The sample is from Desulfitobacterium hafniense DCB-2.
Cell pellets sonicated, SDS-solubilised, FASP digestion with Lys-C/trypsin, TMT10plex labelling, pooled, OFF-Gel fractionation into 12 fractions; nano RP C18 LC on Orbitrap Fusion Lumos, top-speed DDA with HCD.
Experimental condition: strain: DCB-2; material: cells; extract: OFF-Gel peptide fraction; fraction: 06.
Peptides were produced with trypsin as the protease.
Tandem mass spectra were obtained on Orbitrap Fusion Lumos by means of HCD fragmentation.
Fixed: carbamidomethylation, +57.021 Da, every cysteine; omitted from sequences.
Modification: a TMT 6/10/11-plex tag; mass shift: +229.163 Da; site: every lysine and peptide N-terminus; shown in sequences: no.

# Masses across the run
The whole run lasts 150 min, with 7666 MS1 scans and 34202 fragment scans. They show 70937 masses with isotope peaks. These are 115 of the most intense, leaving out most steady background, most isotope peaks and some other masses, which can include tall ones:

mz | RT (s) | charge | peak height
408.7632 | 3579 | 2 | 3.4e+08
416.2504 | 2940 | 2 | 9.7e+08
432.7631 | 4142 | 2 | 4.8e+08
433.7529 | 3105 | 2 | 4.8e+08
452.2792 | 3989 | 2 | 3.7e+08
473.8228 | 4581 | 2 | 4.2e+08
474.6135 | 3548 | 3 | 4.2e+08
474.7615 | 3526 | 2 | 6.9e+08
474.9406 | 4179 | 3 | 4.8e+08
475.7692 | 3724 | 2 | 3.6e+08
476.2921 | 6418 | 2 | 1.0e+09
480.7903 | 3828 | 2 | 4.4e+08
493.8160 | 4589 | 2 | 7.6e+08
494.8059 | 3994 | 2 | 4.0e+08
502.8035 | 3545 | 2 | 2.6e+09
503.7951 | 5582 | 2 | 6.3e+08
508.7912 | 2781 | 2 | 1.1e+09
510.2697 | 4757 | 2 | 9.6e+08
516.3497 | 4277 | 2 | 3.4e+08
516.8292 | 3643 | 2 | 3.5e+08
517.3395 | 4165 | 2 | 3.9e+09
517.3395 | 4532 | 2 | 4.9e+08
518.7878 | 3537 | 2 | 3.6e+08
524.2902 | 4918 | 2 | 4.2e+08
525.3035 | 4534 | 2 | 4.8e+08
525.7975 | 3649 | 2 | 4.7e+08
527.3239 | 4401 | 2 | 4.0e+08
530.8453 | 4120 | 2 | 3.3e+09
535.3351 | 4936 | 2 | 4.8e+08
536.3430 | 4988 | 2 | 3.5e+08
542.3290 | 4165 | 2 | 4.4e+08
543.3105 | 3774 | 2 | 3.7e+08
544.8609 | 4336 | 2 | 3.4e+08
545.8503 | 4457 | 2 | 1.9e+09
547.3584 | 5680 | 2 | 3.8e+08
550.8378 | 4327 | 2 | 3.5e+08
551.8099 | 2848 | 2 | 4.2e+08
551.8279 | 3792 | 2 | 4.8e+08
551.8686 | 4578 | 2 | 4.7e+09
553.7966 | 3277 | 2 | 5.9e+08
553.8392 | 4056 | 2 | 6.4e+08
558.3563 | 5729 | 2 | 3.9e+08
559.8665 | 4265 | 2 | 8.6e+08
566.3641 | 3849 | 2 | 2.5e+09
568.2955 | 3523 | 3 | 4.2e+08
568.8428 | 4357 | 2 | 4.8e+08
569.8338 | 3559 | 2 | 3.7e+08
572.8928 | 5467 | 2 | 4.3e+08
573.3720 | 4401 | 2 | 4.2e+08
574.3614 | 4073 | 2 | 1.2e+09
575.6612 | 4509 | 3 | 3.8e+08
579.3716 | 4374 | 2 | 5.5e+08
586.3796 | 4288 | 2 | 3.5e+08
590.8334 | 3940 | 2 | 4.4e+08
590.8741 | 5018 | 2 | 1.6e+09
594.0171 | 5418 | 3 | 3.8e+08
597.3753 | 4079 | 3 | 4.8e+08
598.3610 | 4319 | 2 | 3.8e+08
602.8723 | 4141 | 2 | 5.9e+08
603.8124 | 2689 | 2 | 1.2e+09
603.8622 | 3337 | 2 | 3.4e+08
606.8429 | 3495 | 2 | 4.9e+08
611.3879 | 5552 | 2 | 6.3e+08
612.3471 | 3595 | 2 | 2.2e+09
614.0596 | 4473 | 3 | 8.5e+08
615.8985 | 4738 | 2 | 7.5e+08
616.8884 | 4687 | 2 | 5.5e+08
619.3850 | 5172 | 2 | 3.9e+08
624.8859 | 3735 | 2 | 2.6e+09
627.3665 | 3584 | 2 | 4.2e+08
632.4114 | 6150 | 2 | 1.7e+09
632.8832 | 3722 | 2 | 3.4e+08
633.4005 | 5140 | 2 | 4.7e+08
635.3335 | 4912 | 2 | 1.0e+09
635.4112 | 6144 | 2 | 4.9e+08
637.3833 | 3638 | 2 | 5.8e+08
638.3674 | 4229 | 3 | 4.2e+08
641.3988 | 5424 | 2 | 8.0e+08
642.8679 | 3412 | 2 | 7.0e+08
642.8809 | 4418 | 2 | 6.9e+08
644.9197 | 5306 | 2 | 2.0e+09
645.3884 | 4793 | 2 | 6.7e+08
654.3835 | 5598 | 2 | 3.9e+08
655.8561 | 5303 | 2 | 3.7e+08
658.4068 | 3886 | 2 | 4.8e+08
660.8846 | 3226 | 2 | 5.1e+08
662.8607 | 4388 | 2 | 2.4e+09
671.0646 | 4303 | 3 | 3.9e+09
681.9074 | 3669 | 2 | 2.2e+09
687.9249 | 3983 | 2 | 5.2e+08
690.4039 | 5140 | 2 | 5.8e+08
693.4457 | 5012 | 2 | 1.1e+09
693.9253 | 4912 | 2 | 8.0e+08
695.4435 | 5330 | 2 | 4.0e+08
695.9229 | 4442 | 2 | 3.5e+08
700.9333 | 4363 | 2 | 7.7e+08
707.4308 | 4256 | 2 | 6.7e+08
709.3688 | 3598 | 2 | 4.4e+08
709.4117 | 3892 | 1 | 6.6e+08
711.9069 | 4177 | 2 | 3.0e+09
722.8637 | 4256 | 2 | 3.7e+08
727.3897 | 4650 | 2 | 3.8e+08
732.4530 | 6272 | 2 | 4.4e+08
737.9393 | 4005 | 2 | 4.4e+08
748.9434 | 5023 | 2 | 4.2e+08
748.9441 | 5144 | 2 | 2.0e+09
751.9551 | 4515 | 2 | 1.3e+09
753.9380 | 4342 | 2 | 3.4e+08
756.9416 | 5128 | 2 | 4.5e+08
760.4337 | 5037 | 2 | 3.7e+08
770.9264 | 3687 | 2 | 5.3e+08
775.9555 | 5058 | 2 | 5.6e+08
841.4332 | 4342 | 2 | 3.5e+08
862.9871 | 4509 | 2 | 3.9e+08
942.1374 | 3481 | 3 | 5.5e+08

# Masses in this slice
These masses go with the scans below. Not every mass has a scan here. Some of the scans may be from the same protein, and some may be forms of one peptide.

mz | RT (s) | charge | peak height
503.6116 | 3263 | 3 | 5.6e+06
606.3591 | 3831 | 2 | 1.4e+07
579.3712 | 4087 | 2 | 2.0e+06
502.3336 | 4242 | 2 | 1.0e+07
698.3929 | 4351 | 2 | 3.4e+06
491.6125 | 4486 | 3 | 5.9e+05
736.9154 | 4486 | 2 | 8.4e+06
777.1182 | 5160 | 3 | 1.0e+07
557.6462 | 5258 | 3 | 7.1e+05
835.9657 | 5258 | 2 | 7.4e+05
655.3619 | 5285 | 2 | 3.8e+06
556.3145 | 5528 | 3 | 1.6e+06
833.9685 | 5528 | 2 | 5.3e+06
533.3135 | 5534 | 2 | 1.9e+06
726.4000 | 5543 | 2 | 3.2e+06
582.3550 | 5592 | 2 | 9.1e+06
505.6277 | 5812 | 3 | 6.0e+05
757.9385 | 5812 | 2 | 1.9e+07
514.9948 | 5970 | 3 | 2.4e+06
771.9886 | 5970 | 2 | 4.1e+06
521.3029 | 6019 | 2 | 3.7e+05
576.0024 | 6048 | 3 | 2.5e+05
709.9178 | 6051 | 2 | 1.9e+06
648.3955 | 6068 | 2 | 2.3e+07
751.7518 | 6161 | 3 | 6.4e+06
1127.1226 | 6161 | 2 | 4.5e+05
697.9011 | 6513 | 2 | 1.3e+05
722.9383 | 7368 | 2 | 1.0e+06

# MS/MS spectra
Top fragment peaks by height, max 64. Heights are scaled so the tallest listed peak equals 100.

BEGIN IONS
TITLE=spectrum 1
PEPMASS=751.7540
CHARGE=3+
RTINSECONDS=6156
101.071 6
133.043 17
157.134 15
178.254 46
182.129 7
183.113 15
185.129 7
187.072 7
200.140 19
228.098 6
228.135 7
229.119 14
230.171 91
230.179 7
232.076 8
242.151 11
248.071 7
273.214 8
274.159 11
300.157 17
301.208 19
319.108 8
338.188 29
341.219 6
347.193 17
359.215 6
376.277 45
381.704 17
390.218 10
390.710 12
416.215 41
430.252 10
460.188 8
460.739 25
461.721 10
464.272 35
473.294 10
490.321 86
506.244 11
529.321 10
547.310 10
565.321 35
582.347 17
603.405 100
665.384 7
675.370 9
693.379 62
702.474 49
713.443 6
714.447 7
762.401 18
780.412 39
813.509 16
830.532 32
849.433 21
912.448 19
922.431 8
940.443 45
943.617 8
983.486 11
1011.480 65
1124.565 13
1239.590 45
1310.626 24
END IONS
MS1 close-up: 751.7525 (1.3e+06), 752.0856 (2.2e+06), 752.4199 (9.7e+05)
Call: AYTQSCALDAIQVLNK
Reliability: 99%
From: Formylmethanofuran dehydrogenase subunit E region (Dhaf_2992, B8FYU2)
Peak labels: 376.277 -> y1; 490.321 -> y2; 603.405 -> y3; 702.474 -> y4; 830.532 -> y5; 943.617 -> y6; 301.208 -> b1; 464.272 -> b2; 565.321 -> b3; 693.379 -> b4; 780.412 -> b5; 940.443 -> b6; 1011.480 -> b7; 1124.565 -> b8; 1239.590 -> b9; 1310.626 -> b10; 473.294 -> y2-NH3; 813.509 -> y5-NH3; 547.310 -> b3-H2O; 675.370 -> b4-H2O; 762.401 -> b5-H2O; 922.431 -> b6-H2O; 273.214 -> a1; 665.384 -> a4; 912.448 -> a6; 983.486 -> a7; 157.134 -> internal AL-CO; 185.129 -> internal AL; 187.072 -> internal DA; 200.140 -> internal QV-CO; 228.135 -> internal QV; 229.119 -> internal LD; 232.076 -> internal CA; 242.151 -> internal IQ; 248.071 -> internal SC; 300.157 -> internal ALD; 319.108 -> internal SCA; 341.219 -> internal IQV; 460.188 -> internal CALD; 101.071 -> immonium Q; 133.043 -> immonium C(cam); 230.171 -> intact tag

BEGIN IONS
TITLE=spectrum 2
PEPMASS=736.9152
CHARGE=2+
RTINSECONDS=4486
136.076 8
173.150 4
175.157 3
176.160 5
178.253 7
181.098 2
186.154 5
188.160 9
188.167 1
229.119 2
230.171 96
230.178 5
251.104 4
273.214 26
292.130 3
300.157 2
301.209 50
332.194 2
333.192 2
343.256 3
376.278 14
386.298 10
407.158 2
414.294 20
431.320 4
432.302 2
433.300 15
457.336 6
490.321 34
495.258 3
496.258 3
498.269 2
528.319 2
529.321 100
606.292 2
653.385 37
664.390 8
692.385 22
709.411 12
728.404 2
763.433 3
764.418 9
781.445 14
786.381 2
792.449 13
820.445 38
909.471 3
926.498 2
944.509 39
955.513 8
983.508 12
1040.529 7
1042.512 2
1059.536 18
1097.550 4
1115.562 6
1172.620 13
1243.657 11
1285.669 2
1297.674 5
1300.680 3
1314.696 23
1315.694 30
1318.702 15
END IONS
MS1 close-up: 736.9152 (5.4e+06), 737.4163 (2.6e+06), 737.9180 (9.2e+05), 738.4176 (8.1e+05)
Call: ALDYQYGGK
Reliability: 99%
From: Prevent-host-death family protein (Dhaf_4056, B8FT50)
Peak labels: 376.278 -> y1; 433.300 -> y2; 490.321 -> y3; 653.385 -> y4; 781.445 -> y5; 944.509 -> y6; 1059.536 -> y7; 1172.620 -> y8; 301.209 -> b1; 414.294 -> b2; 529.321 -> b3; 692.385 -> b4; 820.445 -> b5; 983.508 -> b6; 1040.529 -> b7; 1097.550 -> b8; 764.418 -> y5-NH3; 1042.512 -> y7-NH3; 273.214 -> a1; 386.298 -> a2; 664.390 -> a4; 792.449 -> a5; 955.513 -> a6; 728.404 -> precursor-NH3(2+); 229.119 -> internal LD; 292.130 -> internal YQ; 407.158 -> internal DYQ; 136.076 -> immonium Y; 230.171 -> intact tag

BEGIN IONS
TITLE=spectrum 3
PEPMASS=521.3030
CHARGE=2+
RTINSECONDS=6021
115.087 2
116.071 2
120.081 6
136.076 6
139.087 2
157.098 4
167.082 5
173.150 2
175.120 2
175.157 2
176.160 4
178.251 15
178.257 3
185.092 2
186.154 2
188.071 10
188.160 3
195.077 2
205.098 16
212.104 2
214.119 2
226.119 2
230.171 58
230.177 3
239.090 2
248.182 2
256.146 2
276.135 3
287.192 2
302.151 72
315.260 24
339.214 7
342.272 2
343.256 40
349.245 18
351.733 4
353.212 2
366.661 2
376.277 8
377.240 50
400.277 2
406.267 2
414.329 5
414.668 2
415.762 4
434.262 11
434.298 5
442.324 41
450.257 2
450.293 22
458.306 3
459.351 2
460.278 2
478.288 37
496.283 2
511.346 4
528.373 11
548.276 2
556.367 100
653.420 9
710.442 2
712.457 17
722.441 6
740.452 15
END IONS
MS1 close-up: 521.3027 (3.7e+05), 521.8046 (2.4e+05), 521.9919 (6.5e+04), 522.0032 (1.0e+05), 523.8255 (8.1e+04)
Call: IVNPSPW
Reliability: 98%
From: Anthranilate synthase (Dhaf_4375, B8FVH8)
Peak labels: 205.098 -> y1; 302.151 -> y2; 343.256 -> b1; 442.324 -> b2; 556.367 -> b3; 653.420 -> b4; 740.452 -> b5; 722.441 -> b5-H2O; 315.260 -> a1; 414.329 -> a2; 528.373 -> a3; 712.457 -> a5; 157.098 -> internal PS-CO; 167.082 -> internal PS-H2O; 185.092 -> internal PS; 212.104 -> internal NP; 214.119 -> internal VN; 230.171 -> intact tag

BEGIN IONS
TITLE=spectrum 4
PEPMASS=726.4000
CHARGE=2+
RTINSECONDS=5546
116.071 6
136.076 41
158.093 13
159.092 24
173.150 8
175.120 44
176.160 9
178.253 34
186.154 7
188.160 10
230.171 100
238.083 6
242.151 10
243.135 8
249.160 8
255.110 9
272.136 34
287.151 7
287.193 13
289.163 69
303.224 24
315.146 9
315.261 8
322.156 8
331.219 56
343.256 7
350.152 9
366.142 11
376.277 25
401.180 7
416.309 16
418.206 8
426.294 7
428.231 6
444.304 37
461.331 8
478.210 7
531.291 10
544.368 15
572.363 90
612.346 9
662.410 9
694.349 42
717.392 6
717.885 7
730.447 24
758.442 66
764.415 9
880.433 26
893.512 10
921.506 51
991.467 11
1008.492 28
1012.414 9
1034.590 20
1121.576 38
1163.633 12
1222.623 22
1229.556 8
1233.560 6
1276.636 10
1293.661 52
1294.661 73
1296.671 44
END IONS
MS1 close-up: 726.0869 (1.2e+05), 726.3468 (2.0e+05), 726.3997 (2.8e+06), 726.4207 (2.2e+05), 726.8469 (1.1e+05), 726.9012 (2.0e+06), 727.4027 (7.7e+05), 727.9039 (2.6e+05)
Call: TIQWYLENR
Reliability: 99%
From: dTDP-glucose 4,6-dehydratase (Dhaf_4468, B8FVR9)
Peak labels: 175.120 -> y1; 289.163 -> y2; 418.206 -> y3; 531.291 -> y4; 694.349 -> y5; 880.433 -> y6; 1008.492 -> y7; 1121.576 -> y8; 331.219 -> b1; 444.304 -> b2; 572.363 -> b3; 758.442 -> b4; 921.506 -> b5; 1034.590 -> b6; 1163.633 -> b7; 158.093 -> y1-NH3; 272.136 -> y2-NH3; 401.180 -> y3-NH3; 991.467 -> y7-NH3; 426.294 -> b2-H2O; 303.224 -> a1; 416.309 -> a2; 544.368 -> a3; 730.447 -> a4; 893.512 -> a5; 717.392 -> precursor-H2O(2+); 717.885 -> precursor-NH3(2+); 242.151 -> internal IQ; 243.135 -> internal LE; 287.151 -> internal QW-CO; 315.146 -> internal QW; 322.156 -> internal WY-CO; 350.152 -> internal WY; 428.231 -> internal IQW; 478.210 -> internal QWY; 136.076 -> immonium Y; 159.092 -> immonium W; 230.171 -> intact tag

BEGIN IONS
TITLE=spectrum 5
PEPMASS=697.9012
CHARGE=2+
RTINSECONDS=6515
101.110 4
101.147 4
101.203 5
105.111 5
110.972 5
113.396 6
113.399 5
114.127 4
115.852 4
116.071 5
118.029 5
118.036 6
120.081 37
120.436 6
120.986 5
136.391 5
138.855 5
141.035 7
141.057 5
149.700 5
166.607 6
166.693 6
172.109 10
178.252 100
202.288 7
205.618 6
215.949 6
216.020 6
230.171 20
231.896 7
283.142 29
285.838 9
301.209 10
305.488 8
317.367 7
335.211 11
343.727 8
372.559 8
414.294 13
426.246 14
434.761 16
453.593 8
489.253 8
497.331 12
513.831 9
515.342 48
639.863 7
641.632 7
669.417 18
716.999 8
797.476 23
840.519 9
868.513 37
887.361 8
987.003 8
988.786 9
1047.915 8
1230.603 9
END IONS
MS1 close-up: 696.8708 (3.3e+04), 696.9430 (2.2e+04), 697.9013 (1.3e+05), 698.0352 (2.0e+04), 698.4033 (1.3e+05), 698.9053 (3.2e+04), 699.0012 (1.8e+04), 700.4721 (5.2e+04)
Call: AITPGQAVVFY
Reliability: 99%
From: tRNA-specific 2-thiouridylase MnmA (mnmA, Q24US9)
Peak labels: 301.209 -> b1; 414.294 -> b2; 515.342 -> b3; 669.417 -> b5; 797.476 -> b6; 868.513 -> b7; 497.331 -> b3-H2O; 840.519 -> a7; 283.142 -> internal PGQ; 120.081 -> immonium F; 230.171 -> intact tag

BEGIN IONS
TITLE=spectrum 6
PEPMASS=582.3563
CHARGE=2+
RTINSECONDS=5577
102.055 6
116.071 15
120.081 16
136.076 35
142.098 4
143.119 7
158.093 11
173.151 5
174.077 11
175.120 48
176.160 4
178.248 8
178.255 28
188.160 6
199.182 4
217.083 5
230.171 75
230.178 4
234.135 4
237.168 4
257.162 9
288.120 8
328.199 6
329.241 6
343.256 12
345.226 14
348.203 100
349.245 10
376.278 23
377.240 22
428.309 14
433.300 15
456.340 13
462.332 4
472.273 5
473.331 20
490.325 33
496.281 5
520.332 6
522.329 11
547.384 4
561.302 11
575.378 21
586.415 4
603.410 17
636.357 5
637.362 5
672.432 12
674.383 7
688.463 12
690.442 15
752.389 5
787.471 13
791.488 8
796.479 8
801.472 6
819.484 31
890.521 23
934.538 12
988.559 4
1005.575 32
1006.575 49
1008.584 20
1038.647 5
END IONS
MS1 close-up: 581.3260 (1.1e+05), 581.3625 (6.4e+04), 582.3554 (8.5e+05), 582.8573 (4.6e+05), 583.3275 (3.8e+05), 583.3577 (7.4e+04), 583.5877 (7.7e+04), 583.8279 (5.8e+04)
Call: FLISEAVR
Reliability: 99%
From: L-aspartate oxidase (Dhaf_0157, B8FZE2)
Peak labels: 175.120 -> y1; 345.226 -> y3; 561.302 -> y5; 674.383 -> y6; 787.471 -> y7; 377.240 -> b1; 490.325 -> b2; 603.410 -> b3; 690.442 -> b4; 819.484 -> b5; 890.521 -> b6; 158.093 -> y1-NH3; 257.162 -> y2-NH3; 328.199 -> y3-NH3; 672.432 -> b4-H2O; 801.472 -> b5-H2O; 349.245 -> a1; 462.332 -> a2; 791.488 -> a5; 288.120 -> internal SEA; 102.055 -> immonium E; 120.081 -> immonium F; 230.171 -> intact tag

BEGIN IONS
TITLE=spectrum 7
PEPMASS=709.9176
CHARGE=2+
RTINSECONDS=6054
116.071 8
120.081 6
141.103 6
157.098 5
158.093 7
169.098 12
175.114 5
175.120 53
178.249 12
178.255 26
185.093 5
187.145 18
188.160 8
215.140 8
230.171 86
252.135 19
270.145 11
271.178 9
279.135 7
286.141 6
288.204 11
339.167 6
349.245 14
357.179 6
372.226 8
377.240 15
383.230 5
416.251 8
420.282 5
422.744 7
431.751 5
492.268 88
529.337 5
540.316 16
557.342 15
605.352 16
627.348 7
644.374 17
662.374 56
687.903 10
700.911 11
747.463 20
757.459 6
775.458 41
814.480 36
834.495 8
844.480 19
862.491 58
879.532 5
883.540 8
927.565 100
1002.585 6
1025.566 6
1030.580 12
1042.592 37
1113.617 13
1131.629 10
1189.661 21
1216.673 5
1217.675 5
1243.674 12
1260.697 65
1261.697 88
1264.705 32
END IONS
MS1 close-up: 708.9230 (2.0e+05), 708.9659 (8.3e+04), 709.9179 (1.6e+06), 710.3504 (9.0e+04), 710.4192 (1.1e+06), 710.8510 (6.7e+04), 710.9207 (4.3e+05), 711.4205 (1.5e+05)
Call: FDLGISPATIR
Reliability: 99%
From: Heat-inducible transcription repressor HrcA (hrcA, B8FUN6)
Peak labels: 175.120 -> y1; 288.204 -> y2; 557.342 -> y5; 644.374 -> y6; 757.459 -> y7; 814.480 -> y8; 927.565 -> y9; 1042.592 -> y10; 377.240 -> b1; 492.268 -> b2; 605.352 -> b3; 662.374 -> b4; 775.458 -> b5; 862.491 -> b6; 1030.580 -> b8; 1131.629 -> b9; 158.093 -> y1-NH3; 271.178 -> y2-NH3; 372.226 -> y3-NH3; 540.316 -> y5-NH3; 627.348 -> y6-NH3; 1025.566 -> y10-NH3; 844.480 -> b6-H2O; 1113.617 -> b9-H2O; 349.245 -> a1; 747.463 -> a5; 834.495 -> a6; 1002.585 -> a8; 700.911 -> precursor-H2O(2+); 141.103 -> internal PA-CO; 157.098 -> internal SP-CO; 169.098 -> internal PA; 185.093 -> internal SP; 187.145 -> internal TI-CO; 215.140 -> internal TI; 252.135 -> internal PAT-H2O; 270.145 -> internal PAT; 286.141 -> internal DLG; 357.179 -> internal SPAT; 383.230 -> internal PATI; 120.081 -> immonium F; 230.171 -> intact tag

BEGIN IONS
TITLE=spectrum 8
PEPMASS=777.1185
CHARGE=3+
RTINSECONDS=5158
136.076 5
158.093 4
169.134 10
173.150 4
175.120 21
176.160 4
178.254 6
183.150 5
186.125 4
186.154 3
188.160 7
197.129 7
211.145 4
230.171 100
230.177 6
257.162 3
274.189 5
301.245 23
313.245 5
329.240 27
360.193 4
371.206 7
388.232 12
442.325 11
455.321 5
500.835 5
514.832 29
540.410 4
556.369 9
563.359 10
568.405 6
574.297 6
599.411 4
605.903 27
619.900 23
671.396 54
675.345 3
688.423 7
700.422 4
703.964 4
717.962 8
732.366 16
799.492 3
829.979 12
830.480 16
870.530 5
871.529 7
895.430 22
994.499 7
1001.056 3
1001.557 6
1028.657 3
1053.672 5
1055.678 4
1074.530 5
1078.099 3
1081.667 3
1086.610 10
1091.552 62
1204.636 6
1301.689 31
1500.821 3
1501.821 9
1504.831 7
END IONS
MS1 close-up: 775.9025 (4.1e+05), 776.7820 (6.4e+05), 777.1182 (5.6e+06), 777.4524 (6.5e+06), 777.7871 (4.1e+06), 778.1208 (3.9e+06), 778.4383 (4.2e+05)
Call: VLNDKPLPVYGTGENVR
Reliability: 99%
From: dTDP-glucose 4,6-dehydratase (Dhaf_4468, B8FVR9)
Peak labels: 175.120 -> y1; 274.189 -> y2; 388.232 -> y3; 574.297 -> y5; 675.345 -> y6; 732.366 -> y7; 895.430 -> y8; 994.499 -> y9; 1091.552 -> y10; 1204.636 -> y11; 1301.689 -> y12; 829.979 -> y13(2+); 1001.056 -> y16(2+); 329.240 -> b1; 442.325 -> b2; 556.369 -> b3; 671.396 -> b4; 1028.657 -> b5; 514.832 -> b5(2+); 563.359 -> b6(2+); 619.900 -> b7(2+); 717.962 -> b9(2+); 799.492 -> b10(2+); 158.093 -> y1-NH3; 257.162 -> y2-NH3; 371.206 -> y3-NH3; 1074.530 -> y10-NH3; 301.245 -> a1; 169.134 -> internal PV-CO; 183.150 -> internal PL-CO; 197.129 -> internal PV; 211.145 -> internal PL; 360.193 -> internal PVY; 455.321 -> internal KP; 568.405 -> internal KPL; 700.422 -> internal LNDK; 136.076 -> immonium Y; 230.171 -> intact tag; 830.480 -> y13(2+) 13C; 1001.557 -> y16(2+) 13C

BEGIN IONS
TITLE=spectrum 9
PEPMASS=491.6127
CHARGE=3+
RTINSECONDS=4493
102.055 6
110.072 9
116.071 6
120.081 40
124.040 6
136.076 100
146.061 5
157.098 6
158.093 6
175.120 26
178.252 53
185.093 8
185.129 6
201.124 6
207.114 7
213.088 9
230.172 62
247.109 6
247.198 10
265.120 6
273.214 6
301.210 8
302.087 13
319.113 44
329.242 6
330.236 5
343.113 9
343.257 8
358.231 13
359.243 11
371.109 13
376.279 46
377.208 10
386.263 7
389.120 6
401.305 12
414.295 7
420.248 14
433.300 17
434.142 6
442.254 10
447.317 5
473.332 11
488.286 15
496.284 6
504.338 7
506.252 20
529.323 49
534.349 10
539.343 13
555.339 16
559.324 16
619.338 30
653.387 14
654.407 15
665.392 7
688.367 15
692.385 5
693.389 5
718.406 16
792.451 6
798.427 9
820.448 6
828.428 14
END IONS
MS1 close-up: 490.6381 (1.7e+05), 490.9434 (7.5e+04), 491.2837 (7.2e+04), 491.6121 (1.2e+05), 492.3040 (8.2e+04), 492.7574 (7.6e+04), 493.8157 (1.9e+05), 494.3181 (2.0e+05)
Same neutral mass as scan 2, at another charge and at about the same time. Shared peaks include that scan's b1, b2, b3, b4, b5, y1, y2 and y4.
Call: ALDYQYGGK
Reliability: 99%
From: Prevent-host-death family protein (Dhaf_4056, B8FT50)
Peak labels: 376.279 -> y1; 433.300 -> y2; 653.387 -> y4; 301.210 -> b1; 414.295 -> b2; 529.323 -> b3; 692.385 -> b4; 820.448 -> b5; 273.214 -> a1; 792.451 -> a5; 136.076 -> immonium Y; 230.172 -> intact tag

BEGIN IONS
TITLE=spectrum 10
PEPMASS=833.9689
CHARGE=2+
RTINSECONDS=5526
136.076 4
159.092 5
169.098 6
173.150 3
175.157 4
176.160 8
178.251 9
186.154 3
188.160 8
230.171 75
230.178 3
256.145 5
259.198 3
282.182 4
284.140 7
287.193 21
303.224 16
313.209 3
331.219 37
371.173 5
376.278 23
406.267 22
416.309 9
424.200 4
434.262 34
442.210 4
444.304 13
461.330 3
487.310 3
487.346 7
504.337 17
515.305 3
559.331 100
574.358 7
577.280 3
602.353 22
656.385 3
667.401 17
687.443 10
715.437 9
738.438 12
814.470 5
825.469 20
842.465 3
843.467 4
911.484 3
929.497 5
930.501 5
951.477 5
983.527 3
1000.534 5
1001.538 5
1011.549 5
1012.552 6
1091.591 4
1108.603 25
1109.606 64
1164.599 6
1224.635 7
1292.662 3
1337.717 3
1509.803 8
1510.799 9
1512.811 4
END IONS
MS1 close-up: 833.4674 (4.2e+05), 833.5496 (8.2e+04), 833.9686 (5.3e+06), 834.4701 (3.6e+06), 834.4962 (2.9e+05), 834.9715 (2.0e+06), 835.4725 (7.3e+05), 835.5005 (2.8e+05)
Call: TIDPWSAYQK
Reliability: 99%
From: Anthranilate synthase (Dhaf_4375, B8FVH8)
Peak labels: 376.278 -> y1; 504.337 -> y2; 667.401 -> y3; 738.438 -> y4; 825.469 -> y5; 1011.549 -> y6; 1108.603 -> y7; 331.219 -> b1; 444.304 -> b2; 559.331 -> b3; 656.385 -> b4; 842.465 -> b5; 929.497 -> b6; 1000.534 -> b7; 487.310 -> y2-NH3; 911.484 -> b6-H2O; 303.224 -> a1; 416.309 -> a2; 814.470 -> a5; 256.145 -> internal PW-CO; 284.140 -> internal PW; 371.173 -> internal PWS; 442.210 -> internal PWSA; 136.076 -> immonium Y; 159.092 -> immonium W; 230.171 -> intact tag; 930.501 -> b6 13C; 1001.538 -> b7 13C

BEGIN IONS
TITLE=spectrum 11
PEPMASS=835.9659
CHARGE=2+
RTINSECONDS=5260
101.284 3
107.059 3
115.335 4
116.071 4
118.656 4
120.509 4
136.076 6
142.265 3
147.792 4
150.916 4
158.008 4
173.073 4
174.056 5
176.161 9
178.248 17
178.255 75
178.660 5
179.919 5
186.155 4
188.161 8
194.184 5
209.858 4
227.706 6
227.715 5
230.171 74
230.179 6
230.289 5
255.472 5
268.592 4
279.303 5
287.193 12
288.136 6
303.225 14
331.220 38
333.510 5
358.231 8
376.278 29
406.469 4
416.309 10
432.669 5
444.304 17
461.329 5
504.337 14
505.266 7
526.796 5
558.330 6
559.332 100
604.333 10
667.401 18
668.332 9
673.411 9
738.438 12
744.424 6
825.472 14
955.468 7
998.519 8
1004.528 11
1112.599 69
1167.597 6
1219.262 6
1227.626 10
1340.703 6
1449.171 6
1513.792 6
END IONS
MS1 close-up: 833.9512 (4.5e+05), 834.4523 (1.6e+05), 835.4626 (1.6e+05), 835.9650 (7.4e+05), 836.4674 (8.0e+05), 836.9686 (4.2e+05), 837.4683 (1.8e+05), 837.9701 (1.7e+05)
Relative to scan 10, the neutral mass is about 3.99 Da heavier. The peaks in common include scan 10's b1, b2, b3, y1, y2, y3, y4 and y5. Shifted by that mass: scan 10's b7 to 1004.528, y7 to 1112.599.
Call: TIDPW[+3.9949]SAYQK
Reliability: 90%
From: Anthranilate synthase (Dhaf_4375, B8FVH8)
Peak labels: 376.278 -> y1; 504.337 -> y2; 667.401 -> y3; 738.438 -> y4; 825.472 -> y5; 1112.599 -> y7; 1227.626 -> y8; 1340.703 -> y9; 331.220 -> b1; 444.304 -> b2; 559.332 -> b3; 1004.528 -> b7; 1167.597 -> b8; 998.519 -> y6-NH3; 303.225 -> a1; 416.309 -> a2; 288.136 -> internal PW[+3.9949]; 136.076 -> immonium Y; 230.171 -> intact tag

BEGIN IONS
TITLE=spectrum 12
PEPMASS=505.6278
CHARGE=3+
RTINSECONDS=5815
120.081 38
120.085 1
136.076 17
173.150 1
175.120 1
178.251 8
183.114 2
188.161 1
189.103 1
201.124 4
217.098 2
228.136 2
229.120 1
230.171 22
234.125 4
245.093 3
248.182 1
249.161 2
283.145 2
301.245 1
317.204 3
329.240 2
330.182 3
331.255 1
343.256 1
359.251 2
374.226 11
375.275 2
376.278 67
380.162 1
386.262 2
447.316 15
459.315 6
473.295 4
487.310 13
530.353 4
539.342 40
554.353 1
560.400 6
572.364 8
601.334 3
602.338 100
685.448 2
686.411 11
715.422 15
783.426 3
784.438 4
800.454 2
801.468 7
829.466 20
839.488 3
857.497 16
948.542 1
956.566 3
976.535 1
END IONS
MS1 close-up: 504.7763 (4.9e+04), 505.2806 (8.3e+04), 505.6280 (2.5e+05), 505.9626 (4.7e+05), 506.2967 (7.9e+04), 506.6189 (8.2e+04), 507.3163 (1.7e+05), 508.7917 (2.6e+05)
Call: SGLDLNFYK
Reliability: 99%
From: protein-glutamate O-methyltransferase (Dhaf_4203, B8FTW8)
Peak labels: 376.278 -> y1; 539.342 -> y2; 686.411 -> y3; 800.454 -> y4; 317.204 -> b1; 374.226 -> b2; 487.310 -> b3; 602.338 -> b4; 715.422 -> b5; 829.466 -> b6; 976.535 -> b7; 359.251 -> y1-NH3; 783.426 -> y4-NH3; 459.315 -> a3; 801.468 -> a6; 948.542 -> a7; 201.124 -> internal LD-CO; 228.136 -> internal LN; 229.120 -> internal LD; 120.081 -> immonium F; 136.076 -> immonium Y; 230.171 -> intact tag

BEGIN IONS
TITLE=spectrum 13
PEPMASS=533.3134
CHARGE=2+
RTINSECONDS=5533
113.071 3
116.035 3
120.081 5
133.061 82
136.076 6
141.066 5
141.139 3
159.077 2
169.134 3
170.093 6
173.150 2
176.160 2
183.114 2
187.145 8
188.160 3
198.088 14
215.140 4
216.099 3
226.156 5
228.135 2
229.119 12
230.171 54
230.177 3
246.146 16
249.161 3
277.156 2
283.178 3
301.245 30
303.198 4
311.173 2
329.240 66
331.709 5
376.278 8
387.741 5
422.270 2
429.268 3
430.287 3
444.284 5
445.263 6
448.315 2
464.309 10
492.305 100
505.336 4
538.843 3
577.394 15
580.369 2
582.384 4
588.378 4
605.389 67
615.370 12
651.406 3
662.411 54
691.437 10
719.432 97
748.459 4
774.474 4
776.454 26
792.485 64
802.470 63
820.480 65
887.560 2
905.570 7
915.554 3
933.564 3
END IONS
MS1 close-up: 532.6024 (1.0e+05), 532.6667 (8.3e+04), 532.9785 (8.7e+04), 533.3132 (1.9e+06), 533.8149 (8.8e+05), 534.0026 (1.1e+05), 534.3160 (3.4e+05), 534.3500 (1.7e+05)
Call: VYLGGTLN
Reliability: 99%
From: Heat-inducible transcription repressor HrcA (hrcA, B8FUN6)
Peak labels: 133.061 -> y1; 246.146 -> y2; 329.240 -> b1; 492.305 -> b2; 605.389 -> b3; 662.411 -> b4; 719.432 -> b5; 820.480 -> b6; 933.564 -> b7; 116.035 -> y1-NH3; 228.135 -> y2-H2O; 229.119 -> y2-NH3; 802.470 -> b6-H2O; 915.554 -> b7-H2O; 301.245 -> a1; 464.309 -> a2; 577.394 -> a3; 691.437 -> a5; 792.485 -> a6; 905.570 -> a7; 141.066 -> internal GT-H2O; 159.077 -> internal GT; 187.145 -> internal TL-CO; 198.088 -> internal GGT-H2O; 215.140 -> internal TL; 216.099 -> internal GGT; 249.161 -> internal YL-CO; 277.156 -> internal YL; 136.076 -> immonium Y; 230.171 -> intact tag

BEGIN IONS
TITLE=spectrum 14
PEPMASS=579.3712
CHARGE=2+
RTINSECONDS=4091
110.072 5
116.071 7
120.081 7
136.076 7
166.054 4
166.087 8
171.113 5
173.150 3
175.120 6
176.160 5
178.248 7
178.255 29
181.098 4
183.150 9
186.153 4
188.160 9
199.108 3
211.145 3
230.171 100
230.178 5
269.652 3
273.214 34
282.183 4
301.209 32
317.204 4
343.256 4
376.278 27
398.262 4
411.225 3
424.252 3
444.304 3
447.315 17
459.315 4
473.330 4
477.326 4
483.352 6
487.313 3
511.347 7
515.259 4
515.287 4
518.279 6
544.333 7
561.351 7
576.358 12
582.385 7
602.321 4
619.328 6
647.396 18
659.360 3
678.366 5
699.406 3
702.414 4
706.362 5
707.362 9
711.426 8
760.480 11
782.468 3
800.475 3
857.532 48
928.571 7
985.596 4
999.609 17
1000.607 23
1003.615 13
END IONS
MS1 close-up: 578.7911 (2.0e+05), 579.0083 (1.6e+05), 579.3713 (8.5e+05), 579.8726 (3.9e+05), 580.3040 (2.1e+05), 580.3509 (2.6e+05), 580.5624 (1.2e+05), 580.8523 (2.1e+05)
Call: APLAEAK
Reliability: 99%
From: tRNA-specific 2-thiouridylase MnmA (mnmA, Q24US9)
Peak labels: 376.278 -> y1; 447.315 -> y2; 576.358 -> y3; 647.396 -> y4; 760.480 -> y5; 857.532 -> y6; 301.209 -> b1; 398.262 -> b2; 511.347 -> b3; 582.385 -> b4; 711.426 -> b5; 782.468 -> b6; 273.214 -> a1; 483.352 -> a3; 282.183 -> internal PLA; 411.225 -> internal PLAE; 230.171 -> intact tag

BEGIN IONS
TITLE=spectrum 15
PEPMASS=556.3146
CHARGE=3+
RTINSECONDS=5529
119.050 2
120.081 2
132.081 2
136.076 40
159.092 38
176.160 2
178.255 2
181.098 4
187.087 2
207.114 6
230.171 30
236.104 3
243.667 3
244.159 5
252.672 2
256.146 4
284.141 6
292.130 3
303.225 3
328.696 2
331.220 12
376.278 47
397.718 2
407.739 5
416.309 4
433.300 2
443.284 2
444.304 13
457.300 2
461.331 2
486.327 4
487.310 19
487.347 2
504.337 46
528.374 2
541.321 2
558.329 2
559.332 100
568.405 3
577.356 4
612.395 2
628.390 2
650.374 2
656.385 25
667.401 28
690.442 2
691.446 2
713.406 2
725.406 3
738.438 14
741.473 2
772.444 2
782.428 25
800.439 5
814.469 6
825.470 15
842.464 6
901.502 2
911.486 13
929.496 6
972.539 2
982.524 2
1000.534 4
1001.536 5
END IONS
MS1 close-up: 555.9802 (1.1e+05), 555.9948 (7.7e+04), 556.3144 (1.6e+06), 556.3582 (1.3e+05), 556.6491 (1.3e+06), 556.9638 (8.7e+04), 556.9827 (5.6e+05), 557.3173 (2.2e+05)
The same neutral mass as scan 10, at another charge and at about the same time. The peaks in common include that scan's b5, b6, b7, y1, y2, y3, y4 and y5.
Call: TIDPWSAYQK
Reliability: 99%
From: Anthranilate synthase (Dhaf_4375, B8FVH8)
Peak labels: 376.278 -> y1; 504.337 -> y2; 252.672 -> y2(2+); 667.401 -> y3; 738.438 -> y4; 825.470 -> y5; 331.220 -> b1; 444.304 -> b2; 559.332 -> b3; 656.385 -> b4; 842.464 -> b5; 929.496 -> b6; 1000.534 -> b7; 486.327 -> y2-H2O; 487.310 -> y2-NH3; 244.159 -> y2-NH3(2+); 650.374 -> y3-NH3; 541.321 -> b3-H2O; 911.486 -> b6-H2O; 982.524 -> b7-H2O; 303.225 -> a1; 416.309 -> a2; 628.390 -> a4; 814.469 -> a5; 901.502 -> a6; 972.539 -> a7; 256.146 -> internal PW-CO; 284.141 -> internal PW; 292.130 -> internal YQ; 136.076 -> immonium Y; 159.092 -> immonium W; 230.171 -> intact tag; 1001.536 -> b7 13C

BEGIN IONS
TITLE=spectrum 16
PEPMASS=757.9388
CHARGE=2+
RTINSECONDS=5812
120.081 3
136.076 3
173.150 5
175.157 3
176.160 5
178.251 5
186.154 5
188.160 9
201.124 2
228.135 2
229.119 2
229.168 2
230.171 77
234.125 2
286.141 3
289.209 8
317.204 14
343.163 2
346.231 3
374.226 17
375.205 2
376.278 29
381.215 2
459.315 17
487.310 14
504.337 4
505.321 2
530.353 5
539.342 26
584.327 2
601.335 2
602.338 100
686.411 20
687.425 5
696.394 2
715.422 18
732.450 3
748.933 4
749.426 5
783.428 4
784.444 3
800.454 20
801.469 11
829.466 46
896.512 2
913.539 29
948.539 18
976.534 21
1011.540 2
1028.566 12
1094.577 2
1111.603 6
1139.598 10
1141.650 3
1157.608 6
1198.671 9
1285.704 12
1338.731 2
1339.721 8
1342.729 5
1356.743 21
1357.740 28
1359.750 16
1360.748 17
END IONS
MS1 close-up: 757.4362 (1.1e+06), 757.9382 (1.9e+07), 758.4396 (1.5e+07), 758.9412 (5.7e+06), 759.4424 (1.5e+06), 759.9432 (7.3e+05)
Same neutral mass as scan 12, in a different charge state and at about the same time. The peaks in common include that scan's b4, b5, b6, b7, y1, y2, y3 and y4.
Call: SGLDLNFYK
Reliability: 99%
From: protein-glutamate O-methyltransferase (Dhaf_4203, B8FTW8)
Peak labels: 376.278 -> y1; 539.342 -> y2; 686.411 -> y3; 800.454 -> y4; 913.539 -> y5; 1028.566 -> y6; 1141.650 -> y7; 1198.671 -> y8; 317.204 -> b1; 374.226 -> b2; 487.310 -> b3; 602.338 -> b4; 715.422 -> b5; 829.466 -> b6; 976.534 -> b7; 1139.598 -> b8; 783.428 -> y4-NH3; 896.512 -> y5-NH3; 1011.540 -> y6-NH3; 584.327 -> b4-H2O; 289.209 -> a1; 346.231 -> a2; 459.315 -> a3; 687.425 -> a5; 801.469 -> a6; 948.539 -> a7; 1111.603 -> a8; 748.933 -> precursor-H2O(2+); 749.426 -> precursor-NH3(2+); 201.124 -> internal LD-CO; 228.135 -> internal LN; 229.119 -> internal LD; 286.141 -> internal GLD; 343.163 -> internal DLN; 375.205 -> internal LNF; 120.081 -> immonium F; 136.076 -> immonium Y; 230.171 -> intact tag

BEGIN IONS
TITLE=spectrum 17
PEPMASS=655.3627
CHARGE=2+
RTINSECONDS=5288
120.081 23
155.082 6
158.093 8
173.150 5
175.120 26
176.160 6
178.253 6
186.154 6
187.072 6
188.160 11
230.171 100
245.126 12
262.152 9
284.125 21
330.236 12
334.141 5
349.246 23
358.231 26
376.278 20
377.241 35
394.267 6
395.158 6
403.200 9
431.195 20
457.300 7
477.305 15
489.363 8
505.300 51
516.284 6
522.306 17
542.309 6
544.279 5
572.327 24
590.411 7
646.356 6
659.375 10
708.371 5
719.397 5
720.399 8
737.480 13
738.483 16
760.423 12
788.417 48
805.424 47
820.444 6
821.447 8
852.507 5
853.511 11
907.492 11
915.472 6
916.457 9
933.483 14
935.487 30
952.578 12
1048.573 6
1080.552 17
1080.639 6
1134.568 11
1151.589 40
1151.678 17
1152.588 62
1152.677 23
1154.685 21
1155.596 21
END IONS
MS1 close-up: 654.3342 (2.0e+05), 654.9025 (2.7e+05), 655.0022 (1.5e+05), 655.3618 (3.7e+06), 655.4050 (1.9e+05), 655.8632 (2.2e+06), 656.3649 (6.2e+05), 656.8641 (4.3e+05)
Call: FQPGEFISR
Reliability: 99%
From: Anthranilate synthase (Dhaf_4375, B8FVH8)
Peak labels: 175.120 -> y1; 262.152 -> y2; 522.306 -> y4; 708.371 -> y6; 805.424 -> y7; 933.483 -> y8; 377.241 -> b1; 505.300 -> b2; 659.375 -> b4; 788.417 -> b5; 935.487 -> b6; 1048.573 -> b7; 158.093 -> y1-NH3; 245.126 -> y2-NH3; 915.472 -> y8-H2O; 916.457 -> y8-NH3; 349.246 -> a1; 477.305 -> a2; 760.423 -> a5; 907.492 -> a6; 646.356 -> precursor-H2O(2+); 284.125 -> internal PGE; 334.141 -> internal GEF; 431.195 -> internal PGEF; 544.279 -> internal PGEFI; 120.081 -> immonium F; 230.171 -> intact tag

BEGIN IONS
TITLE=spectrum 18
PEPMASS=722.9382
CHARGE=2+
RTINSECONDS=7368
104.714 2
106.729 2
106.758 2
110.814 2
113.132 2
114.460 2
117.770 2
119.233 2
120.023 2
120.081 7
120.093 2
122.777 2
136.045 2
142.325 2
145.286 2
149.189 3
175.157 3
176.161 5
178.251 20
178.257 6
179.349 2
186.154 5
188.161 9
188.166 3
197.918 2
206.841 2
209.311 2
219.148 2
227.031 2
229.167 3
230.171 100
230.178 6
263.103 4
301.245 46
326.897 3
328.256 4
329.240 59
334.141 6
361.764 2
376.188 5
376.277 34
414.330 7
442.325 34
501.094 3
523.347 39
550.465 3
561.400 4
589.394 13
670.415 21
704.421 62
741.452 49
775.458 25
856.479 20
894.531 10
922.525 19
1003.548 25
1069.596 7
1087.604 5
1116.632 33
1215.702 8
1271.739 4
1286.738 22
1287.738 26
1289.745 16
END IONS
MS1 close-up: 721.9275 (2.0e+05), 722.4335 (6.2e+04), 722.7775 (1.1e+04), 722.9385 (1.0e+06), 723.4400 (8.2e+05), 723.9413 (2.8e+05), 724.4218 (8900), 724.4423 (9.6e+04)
Call: VLFDAFFK
Reliability: 99%
From: protein-glutamate O-methyltransferase (Dhaf_4203, B8FTW8)
Peak labels: 376.277 -> y1; 523.347 -> y2; 670.415 -> y3; 741.452 -> y4; 856.479 -> y5; 1003.548 -> y6; 1116.632 -> y7; 329.240 -> b1; 442.325 -> b2; 589.394 -> b3; 704.421 -> b4; 775.458 -> b5; 922.525 -> b6; 1069.596 -> b7; 301.245 -> a1; 414.330 -> a2; 561.400 -> a3; 894.531 -> a6; 263.103 -> internal FD; 334.141 -> internal FDA; 376.188 -> internal LFD; 120.081 -> immonium F; 230.171 -> intact tag

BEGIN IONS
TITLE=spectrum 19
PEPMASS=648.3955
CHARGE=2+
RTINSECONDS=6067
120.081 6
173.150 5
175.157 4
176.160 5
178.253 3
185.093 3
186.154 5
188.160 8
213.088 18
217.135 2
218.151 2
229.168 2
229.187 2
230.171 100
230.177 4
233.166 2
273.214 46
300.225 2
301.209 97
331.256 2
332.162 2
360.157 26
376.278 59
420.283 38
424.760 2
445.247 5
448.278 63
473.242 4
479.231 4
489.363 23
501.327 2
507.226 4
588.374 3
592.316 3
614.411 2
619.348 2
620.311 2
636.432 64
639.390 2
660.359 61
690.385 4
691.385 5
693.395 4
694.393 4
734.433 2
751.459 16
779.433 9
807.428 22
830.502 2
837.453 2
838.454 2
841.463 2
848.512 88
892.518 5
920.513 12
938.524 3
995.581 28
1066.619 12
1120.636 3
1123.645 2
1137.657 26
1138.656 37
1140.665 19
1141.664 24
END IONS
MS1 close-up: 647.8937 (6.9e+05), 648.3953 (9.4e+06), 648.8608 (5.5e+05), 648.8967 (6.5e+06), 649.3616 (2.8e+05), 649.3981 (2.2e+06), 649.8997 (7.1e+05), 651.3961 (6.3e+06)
Call: AFPDFIK
Reliability: 99%
From: protein-glutamate O-methyltransferase (Dhaf_4203, B8FTW8)
Peak labels: 376.278 -> y1; 489.363 -> y2; 636.432 -> y3; 751.459 -> y4; 848.512 -> y5; 424.760 -> y5(2+); 995.581 -> y6; 301.209 -> b1; 448.278 -> b2; 660.359 -> b4; 807.428 -> b5; 920.513 -> b6; 734.433 -> y4-NH3; 830.502 -> y5-H2O; 273.214 -> a1; 420.283 -> a2; 779.433 -> a5; 892.518 -> a6; 639.390 -> precursor-H2O(2+); 185.093 -> internal PD-CO; 213.088 -> internal PD; 360.157 -> internal FPD; 473.242 -> internal PDFI; 507.226 -> internal FPDF; 120.081 -> immonium F; 230.171 -> intact tag

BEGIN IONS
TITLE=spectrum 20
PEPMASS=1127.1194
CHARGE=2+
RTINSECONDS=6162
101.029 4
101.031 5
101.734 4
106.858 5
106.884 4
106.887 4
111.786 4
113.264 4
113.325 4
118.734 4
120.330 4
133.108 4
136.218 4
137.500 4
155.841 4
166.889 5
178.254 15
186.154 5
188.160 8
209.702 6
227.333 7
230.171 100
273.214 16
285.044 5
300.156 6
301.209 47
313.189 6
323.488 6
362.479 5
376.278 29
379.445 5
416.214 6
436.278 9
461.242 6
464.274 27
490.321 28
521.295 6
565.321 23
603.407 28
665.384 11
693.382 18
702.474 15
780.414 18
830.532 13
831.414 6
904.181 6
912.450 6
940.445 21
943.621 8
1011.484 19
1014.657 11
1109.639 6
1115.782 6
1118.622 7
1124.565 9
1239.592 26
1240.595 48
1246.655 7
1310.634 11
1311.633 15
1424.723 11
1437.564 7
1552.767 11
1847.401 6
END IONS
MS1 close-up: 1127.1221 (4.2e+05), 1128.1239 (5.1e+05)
Same neutral mass as scan 1, at another charge and at about the same time. The peaks in common include scan 1's b9, b10, y1, y2, y3, y4, y5 and y6.
Call: AYTQSCALDAIQVLNK
Reliability: 90%
From: Formylmethanofuran dehydrogenase subunit E region (Dhaf_2992, B8FYU2)
Peak labels: 376.278 -> y1; 490.321 -> y2; 603.407 -> y3; 702.474 -> y4; 830.532 -> y5; 943.621 -> y6; 1014.657 -> y7; 301.209 -> b1; 464.274 -> b2; 565.321 -> b3; 693.382 -> b4; 780.414 -> b5; 940.445 -> b6; 1011.484 -> b7; 1124.565 -> b8; 1239.592 -> b9; 1310.634 -> b10; 273.214 -> a1; 436.278 -> a2; 665.384 -> a4; 912.450 -> a6; 1118.622 -> precursor-NH3(2+); 300.156 -> internal ALD; 313.189 -> internal AIQ; 230.171 -> intact tag; 1311.633 -> b10 13C

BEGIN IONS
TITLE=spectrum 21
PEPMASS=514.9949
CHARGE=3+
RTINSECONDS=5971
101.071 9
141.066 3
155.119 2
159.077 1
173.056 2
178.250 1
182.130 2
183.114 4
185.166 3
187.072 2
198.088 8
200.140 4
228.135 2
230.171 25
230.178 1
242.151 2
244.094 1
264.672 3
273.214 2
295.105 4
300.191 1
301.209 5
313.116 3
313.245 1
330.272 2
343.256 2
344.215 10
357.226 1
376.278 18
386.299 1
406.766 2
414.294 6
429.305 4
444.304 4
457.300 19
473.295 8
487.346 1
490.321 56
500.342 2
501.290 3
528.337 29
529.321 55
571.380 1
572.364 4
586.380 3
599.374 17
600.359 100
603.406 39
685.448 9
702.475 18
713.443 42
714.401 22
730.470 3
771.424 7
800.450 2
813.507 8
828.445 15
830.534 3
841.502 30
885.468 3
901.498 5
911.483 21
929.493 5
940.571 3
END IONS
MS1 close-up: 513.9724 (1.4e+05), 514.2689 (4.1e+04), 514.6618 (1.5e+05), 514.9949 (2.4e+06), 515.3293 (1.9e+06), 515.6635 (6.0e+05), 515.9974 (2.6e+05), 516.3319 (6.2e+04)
Relative to scan 20, the neutral mass is about 710.26 Da lighter. Shared peaks include that scan's b1, y1, y2, y3, y4 and y5. Shifted by that mass: that scan's b8 to 414.294 (b2 here), b9 to 529.321 (b3 here), b10 to 600.359 (b4 here).
Call: ALDAIQVLNK
Reliability: 99%
From: Formylmethanofuran dehydrogenase subunit E region (Dhaf_2992, B8FYU2)
Peak labels: 376.278 -> y1; 490.321 -> y2; 603.406 -> y3; 702.475 -> y4; 830.534 -> y5; 301.209 -> b1; 414.294 -> b2; 529.321 -> b3; 600.359 -> b4; 713.443 -> b5; 841.502 -> b6; 940.571 -> b7; 473.295 -> y2-NH3; 586.380 -> y3-NH3; 685.448 -> y4-NH3; 813.507 -> y5-NH3; 273.214 -> a1; 386.299 -> a2; 572.364 -> a4; 159.077 -> internal DA-CO; 187.072 -> internal DA; 200.140 -> internal QV-CO; 228.135 -> internal QV; 242.151 -> internal IQ; 101.071 -> immonium Q; 230.171 -> intact tag

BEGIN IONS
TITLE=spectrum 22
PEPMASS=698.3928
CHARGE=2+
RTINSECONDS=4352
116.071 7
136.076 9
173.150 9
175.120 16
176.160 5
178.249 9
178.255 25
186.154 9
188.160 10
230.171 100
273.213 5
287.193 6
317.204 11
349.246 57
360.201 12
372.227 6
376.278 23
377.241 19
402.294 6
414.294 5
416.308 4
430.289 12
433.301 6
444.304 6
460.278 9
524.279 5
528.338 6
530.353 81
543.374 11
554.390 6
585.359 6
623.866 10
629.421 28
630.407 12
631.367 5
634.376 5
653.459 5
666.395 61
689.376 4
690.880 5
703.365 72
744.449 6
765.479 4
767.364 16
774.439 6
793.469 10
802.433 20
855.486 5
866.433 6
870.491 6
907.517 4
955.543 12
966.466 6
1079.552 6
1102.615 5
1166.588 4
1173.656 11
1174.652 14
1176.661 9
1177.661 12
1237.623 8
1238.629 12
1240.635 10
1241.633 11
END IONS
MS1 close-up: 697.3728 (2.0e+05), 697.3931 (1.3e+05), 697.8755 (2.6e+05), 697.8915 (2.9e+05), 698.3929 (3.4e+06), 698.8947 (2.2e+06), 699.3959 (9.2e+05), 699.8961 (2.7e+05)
Call: FM[+15.9949]QDVPGK
Reliability: 99%
From: L-aspartate oxidase (Dhaf_0157, B8FZE2)
Peak labels: 376.278 -> y1; 433.301 -> y2; 530.353 -> y3; 629.421 -> y4; 744.449 -> y5; 377.241 -> b1; 524.279 -> b2; 767.364 -> b4; 866.433 -> b5; 855.486 -> y6-NH3; 955.543 -> y7-CH4SO; 460.278 -> b2-CH4SO; 703.365 -> b4-CH4SO; 802.433 -> b5-CH4SO; 349.246 -> a1; 666.395 -> precursor-CH4SO(2+); 230.171 -> intact tag

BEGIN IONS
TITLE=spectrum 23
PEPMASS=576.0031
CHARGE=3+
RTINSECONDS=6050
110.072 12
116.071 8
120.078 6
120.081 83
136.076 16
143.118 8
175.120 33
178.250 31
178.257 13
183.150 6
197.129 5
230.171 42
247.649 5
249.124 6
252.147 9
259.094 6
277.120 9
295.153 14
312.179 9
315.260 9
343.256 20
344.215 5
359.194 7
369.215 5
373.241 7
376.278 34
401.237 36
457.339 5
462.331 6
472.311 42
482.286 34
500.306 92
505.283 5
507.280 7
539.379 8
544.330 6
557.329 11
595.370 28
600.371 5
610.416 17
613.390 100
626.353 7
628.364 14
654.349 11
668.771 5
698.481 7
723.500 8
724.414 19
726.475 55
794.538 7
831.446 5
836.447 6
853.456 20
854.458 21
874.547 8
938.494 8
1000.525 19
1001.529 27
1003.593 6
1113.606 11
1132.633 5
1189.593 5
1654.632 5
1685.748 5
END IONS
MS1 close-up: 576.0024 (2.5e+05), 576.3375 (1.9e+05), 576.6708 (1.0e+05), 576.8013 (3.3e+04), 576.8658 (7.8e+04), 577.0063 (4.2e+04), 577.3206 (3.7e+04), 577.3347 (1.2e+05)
Call: GNVLLFEEIGIHR
Reliability: 99%
From: Transcriptional regulator, PucR family (Dhaf_1801, B8FQF7)
Peak labels: 175.120 -> y1; 312.179 -> y2; 482.286 -> y4; 595.370 -> y5; 724.414 -> y6; 853.456 -> y7; 1000.525 -> y8; 1113.606 -> y9; 401.237 -> b2; 500.306 -> b3; 613.390 -> b4; 726.475 -> b5; 295.153 -> y2-NH3; 373.241 -> a2; 472.311 -> a3; 698.481 -> a5; 249.124 -> internal FE-CO; 259.094 -> internal EE; 277.120 -> internal FE; 110.072 -> immonium H; 120.081 -> immonium F; 230.171 -> intact tag; 854.458 -> y7 13C

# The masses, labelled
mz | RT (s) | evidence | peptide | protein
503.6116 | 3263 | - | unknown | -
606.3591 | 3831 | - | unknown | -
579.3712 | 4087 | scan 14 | APLAEAK | mnmA
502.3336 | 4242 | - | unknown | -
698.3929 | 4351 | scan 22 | FM[+15.9949]QDVPGK | L-aspartate oxidase (B8FZE2)
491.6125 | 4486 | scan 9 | ALDYQYGGK | Prevent-host-death family protein (B8FT50)
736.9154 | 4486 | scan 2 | ALDYQYGGK | Prevent-host-death family protein (B8FT50)
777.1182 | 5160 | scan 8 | VLNDKPLPVYGTGENVR | dTDP-glucose 4,6-dehydratase (B8FVR9)
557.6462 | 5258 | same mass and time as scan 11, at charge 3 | TIDPW[+3.9949]SAYQK | Anthranilate synthase (B8FVH8)
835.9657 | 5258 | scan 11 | TIDPW[+3.9949]SAYQK | Anthranilate synthase (B8FVH8)
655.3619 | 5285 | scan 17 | FQPGEFISR | Anthranilate synthase (B8FVH8)
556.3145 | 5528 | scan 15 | TIDPWSAYQK | Anthranilate synthase (B8FVH8)
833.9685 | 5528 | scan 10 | TIDPWSAYQK | Anthranilate synthase (B8FVH8)
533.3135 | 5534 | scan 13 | VYLGGTLN | hrcA
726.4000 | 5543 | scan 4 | TIQWYLENR | dTDP-glucose 4,6-dehydratase (B8FVR9)
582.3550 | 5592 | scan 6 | FLISEAVR | L-aspartate oxidase (B8FZE2)
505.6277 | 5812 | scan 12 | SGLDLNFYK | protein-glutamate O-methyltransferase (B8FTW8)
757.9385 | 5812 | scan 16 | SGLDLNFYK | protein-glutamate O-methyltransferase (B8FTW8)
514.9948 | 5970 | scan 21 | ALDAIQVLNK | Formylmethanofuran dehydrogenase subunit E region (B8FYU2)
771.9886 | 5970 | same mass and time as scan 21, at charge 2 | ALDAIQVLNK | Formylmethanofuran dehydrogenase subunit E region (B8FYU2)
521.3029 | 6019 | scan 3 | IVNPSPW | Anthranilate synthase (B8FVH8)
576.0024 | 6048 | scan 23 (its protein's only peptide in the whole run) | GNVLLFEEIGIHR | Transcriptional regulator, PucR family (B8FQF7) (rests on one peptide)
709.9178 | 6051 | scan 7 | FDLGISPATIR | hrcA
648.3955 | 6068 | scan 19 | AFPDFIK | protein-glutamate O-methyltransferase (B8FTW8)
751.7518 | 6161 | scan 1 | AYTQSCALDAIQVLNK | Formylmethanofuran dehydrogenase subunit E region (B8FYU2)
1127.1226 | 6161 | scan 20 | AYTQSCALDAIQVLNK | Formylmethanofuran dehydrogenase subunit E region (B8FYU2)
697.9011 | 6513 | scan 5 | AITPGQAVVFY | mnmA
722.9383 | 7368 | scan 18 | VLFDAFFK | protein-glutamate O-methyltransferase (B8FTW8)

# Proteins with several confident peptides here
- Scans 1, 20 and 21: 2 peptides of Formylmethanofuran dehydrogenase subunit E region (Dhaf_2992, B8FYU2). These scans cover residues 50-65 of its 152 residues.
- Scans 3, 10, 11, 15 and 17: 3 peptides of Anthranilate synthase (Dhaf_4375, B8FVH8). These scans cover residues 211-219, 246-255 and 258-264 of its 477 residues.
- Scans 4 and 8: 2 peptides of dTDP-glucose 4,6-dehydratase (Dhaf_4468, B8FVR9). These scans cover residues 201-217 and 307-315 of its 337 residues.
- Scans 5 and 14: 2 peptides of tRNA-specific 2-thiouridylase MnmA (mnmA, Q24US9). These scans cover residues 313-319 and 347-357 of its 370 residues.
- Scans 6 and 22: 2 peptides of L-aspartate oxidase (Dhaf_0157, B8FZE2). These scans cover residues 255-262 and 276-283 of its 541 residues.
- Scans 7 and 13: 2 peptides of Heat-inducible transcription repressor HrcA (hrcA, B8FUN6). These scans cover residues 34-44 and 234-241 of its 345 residues.
- Scans 12, 16, 18 and 19: 3 peptides of protein-glutamate O-methyltransferase (Dhaf_4203, B8FTW8). These scans cover residues 20-28, 47-53 and 60-67 of its 264 residues.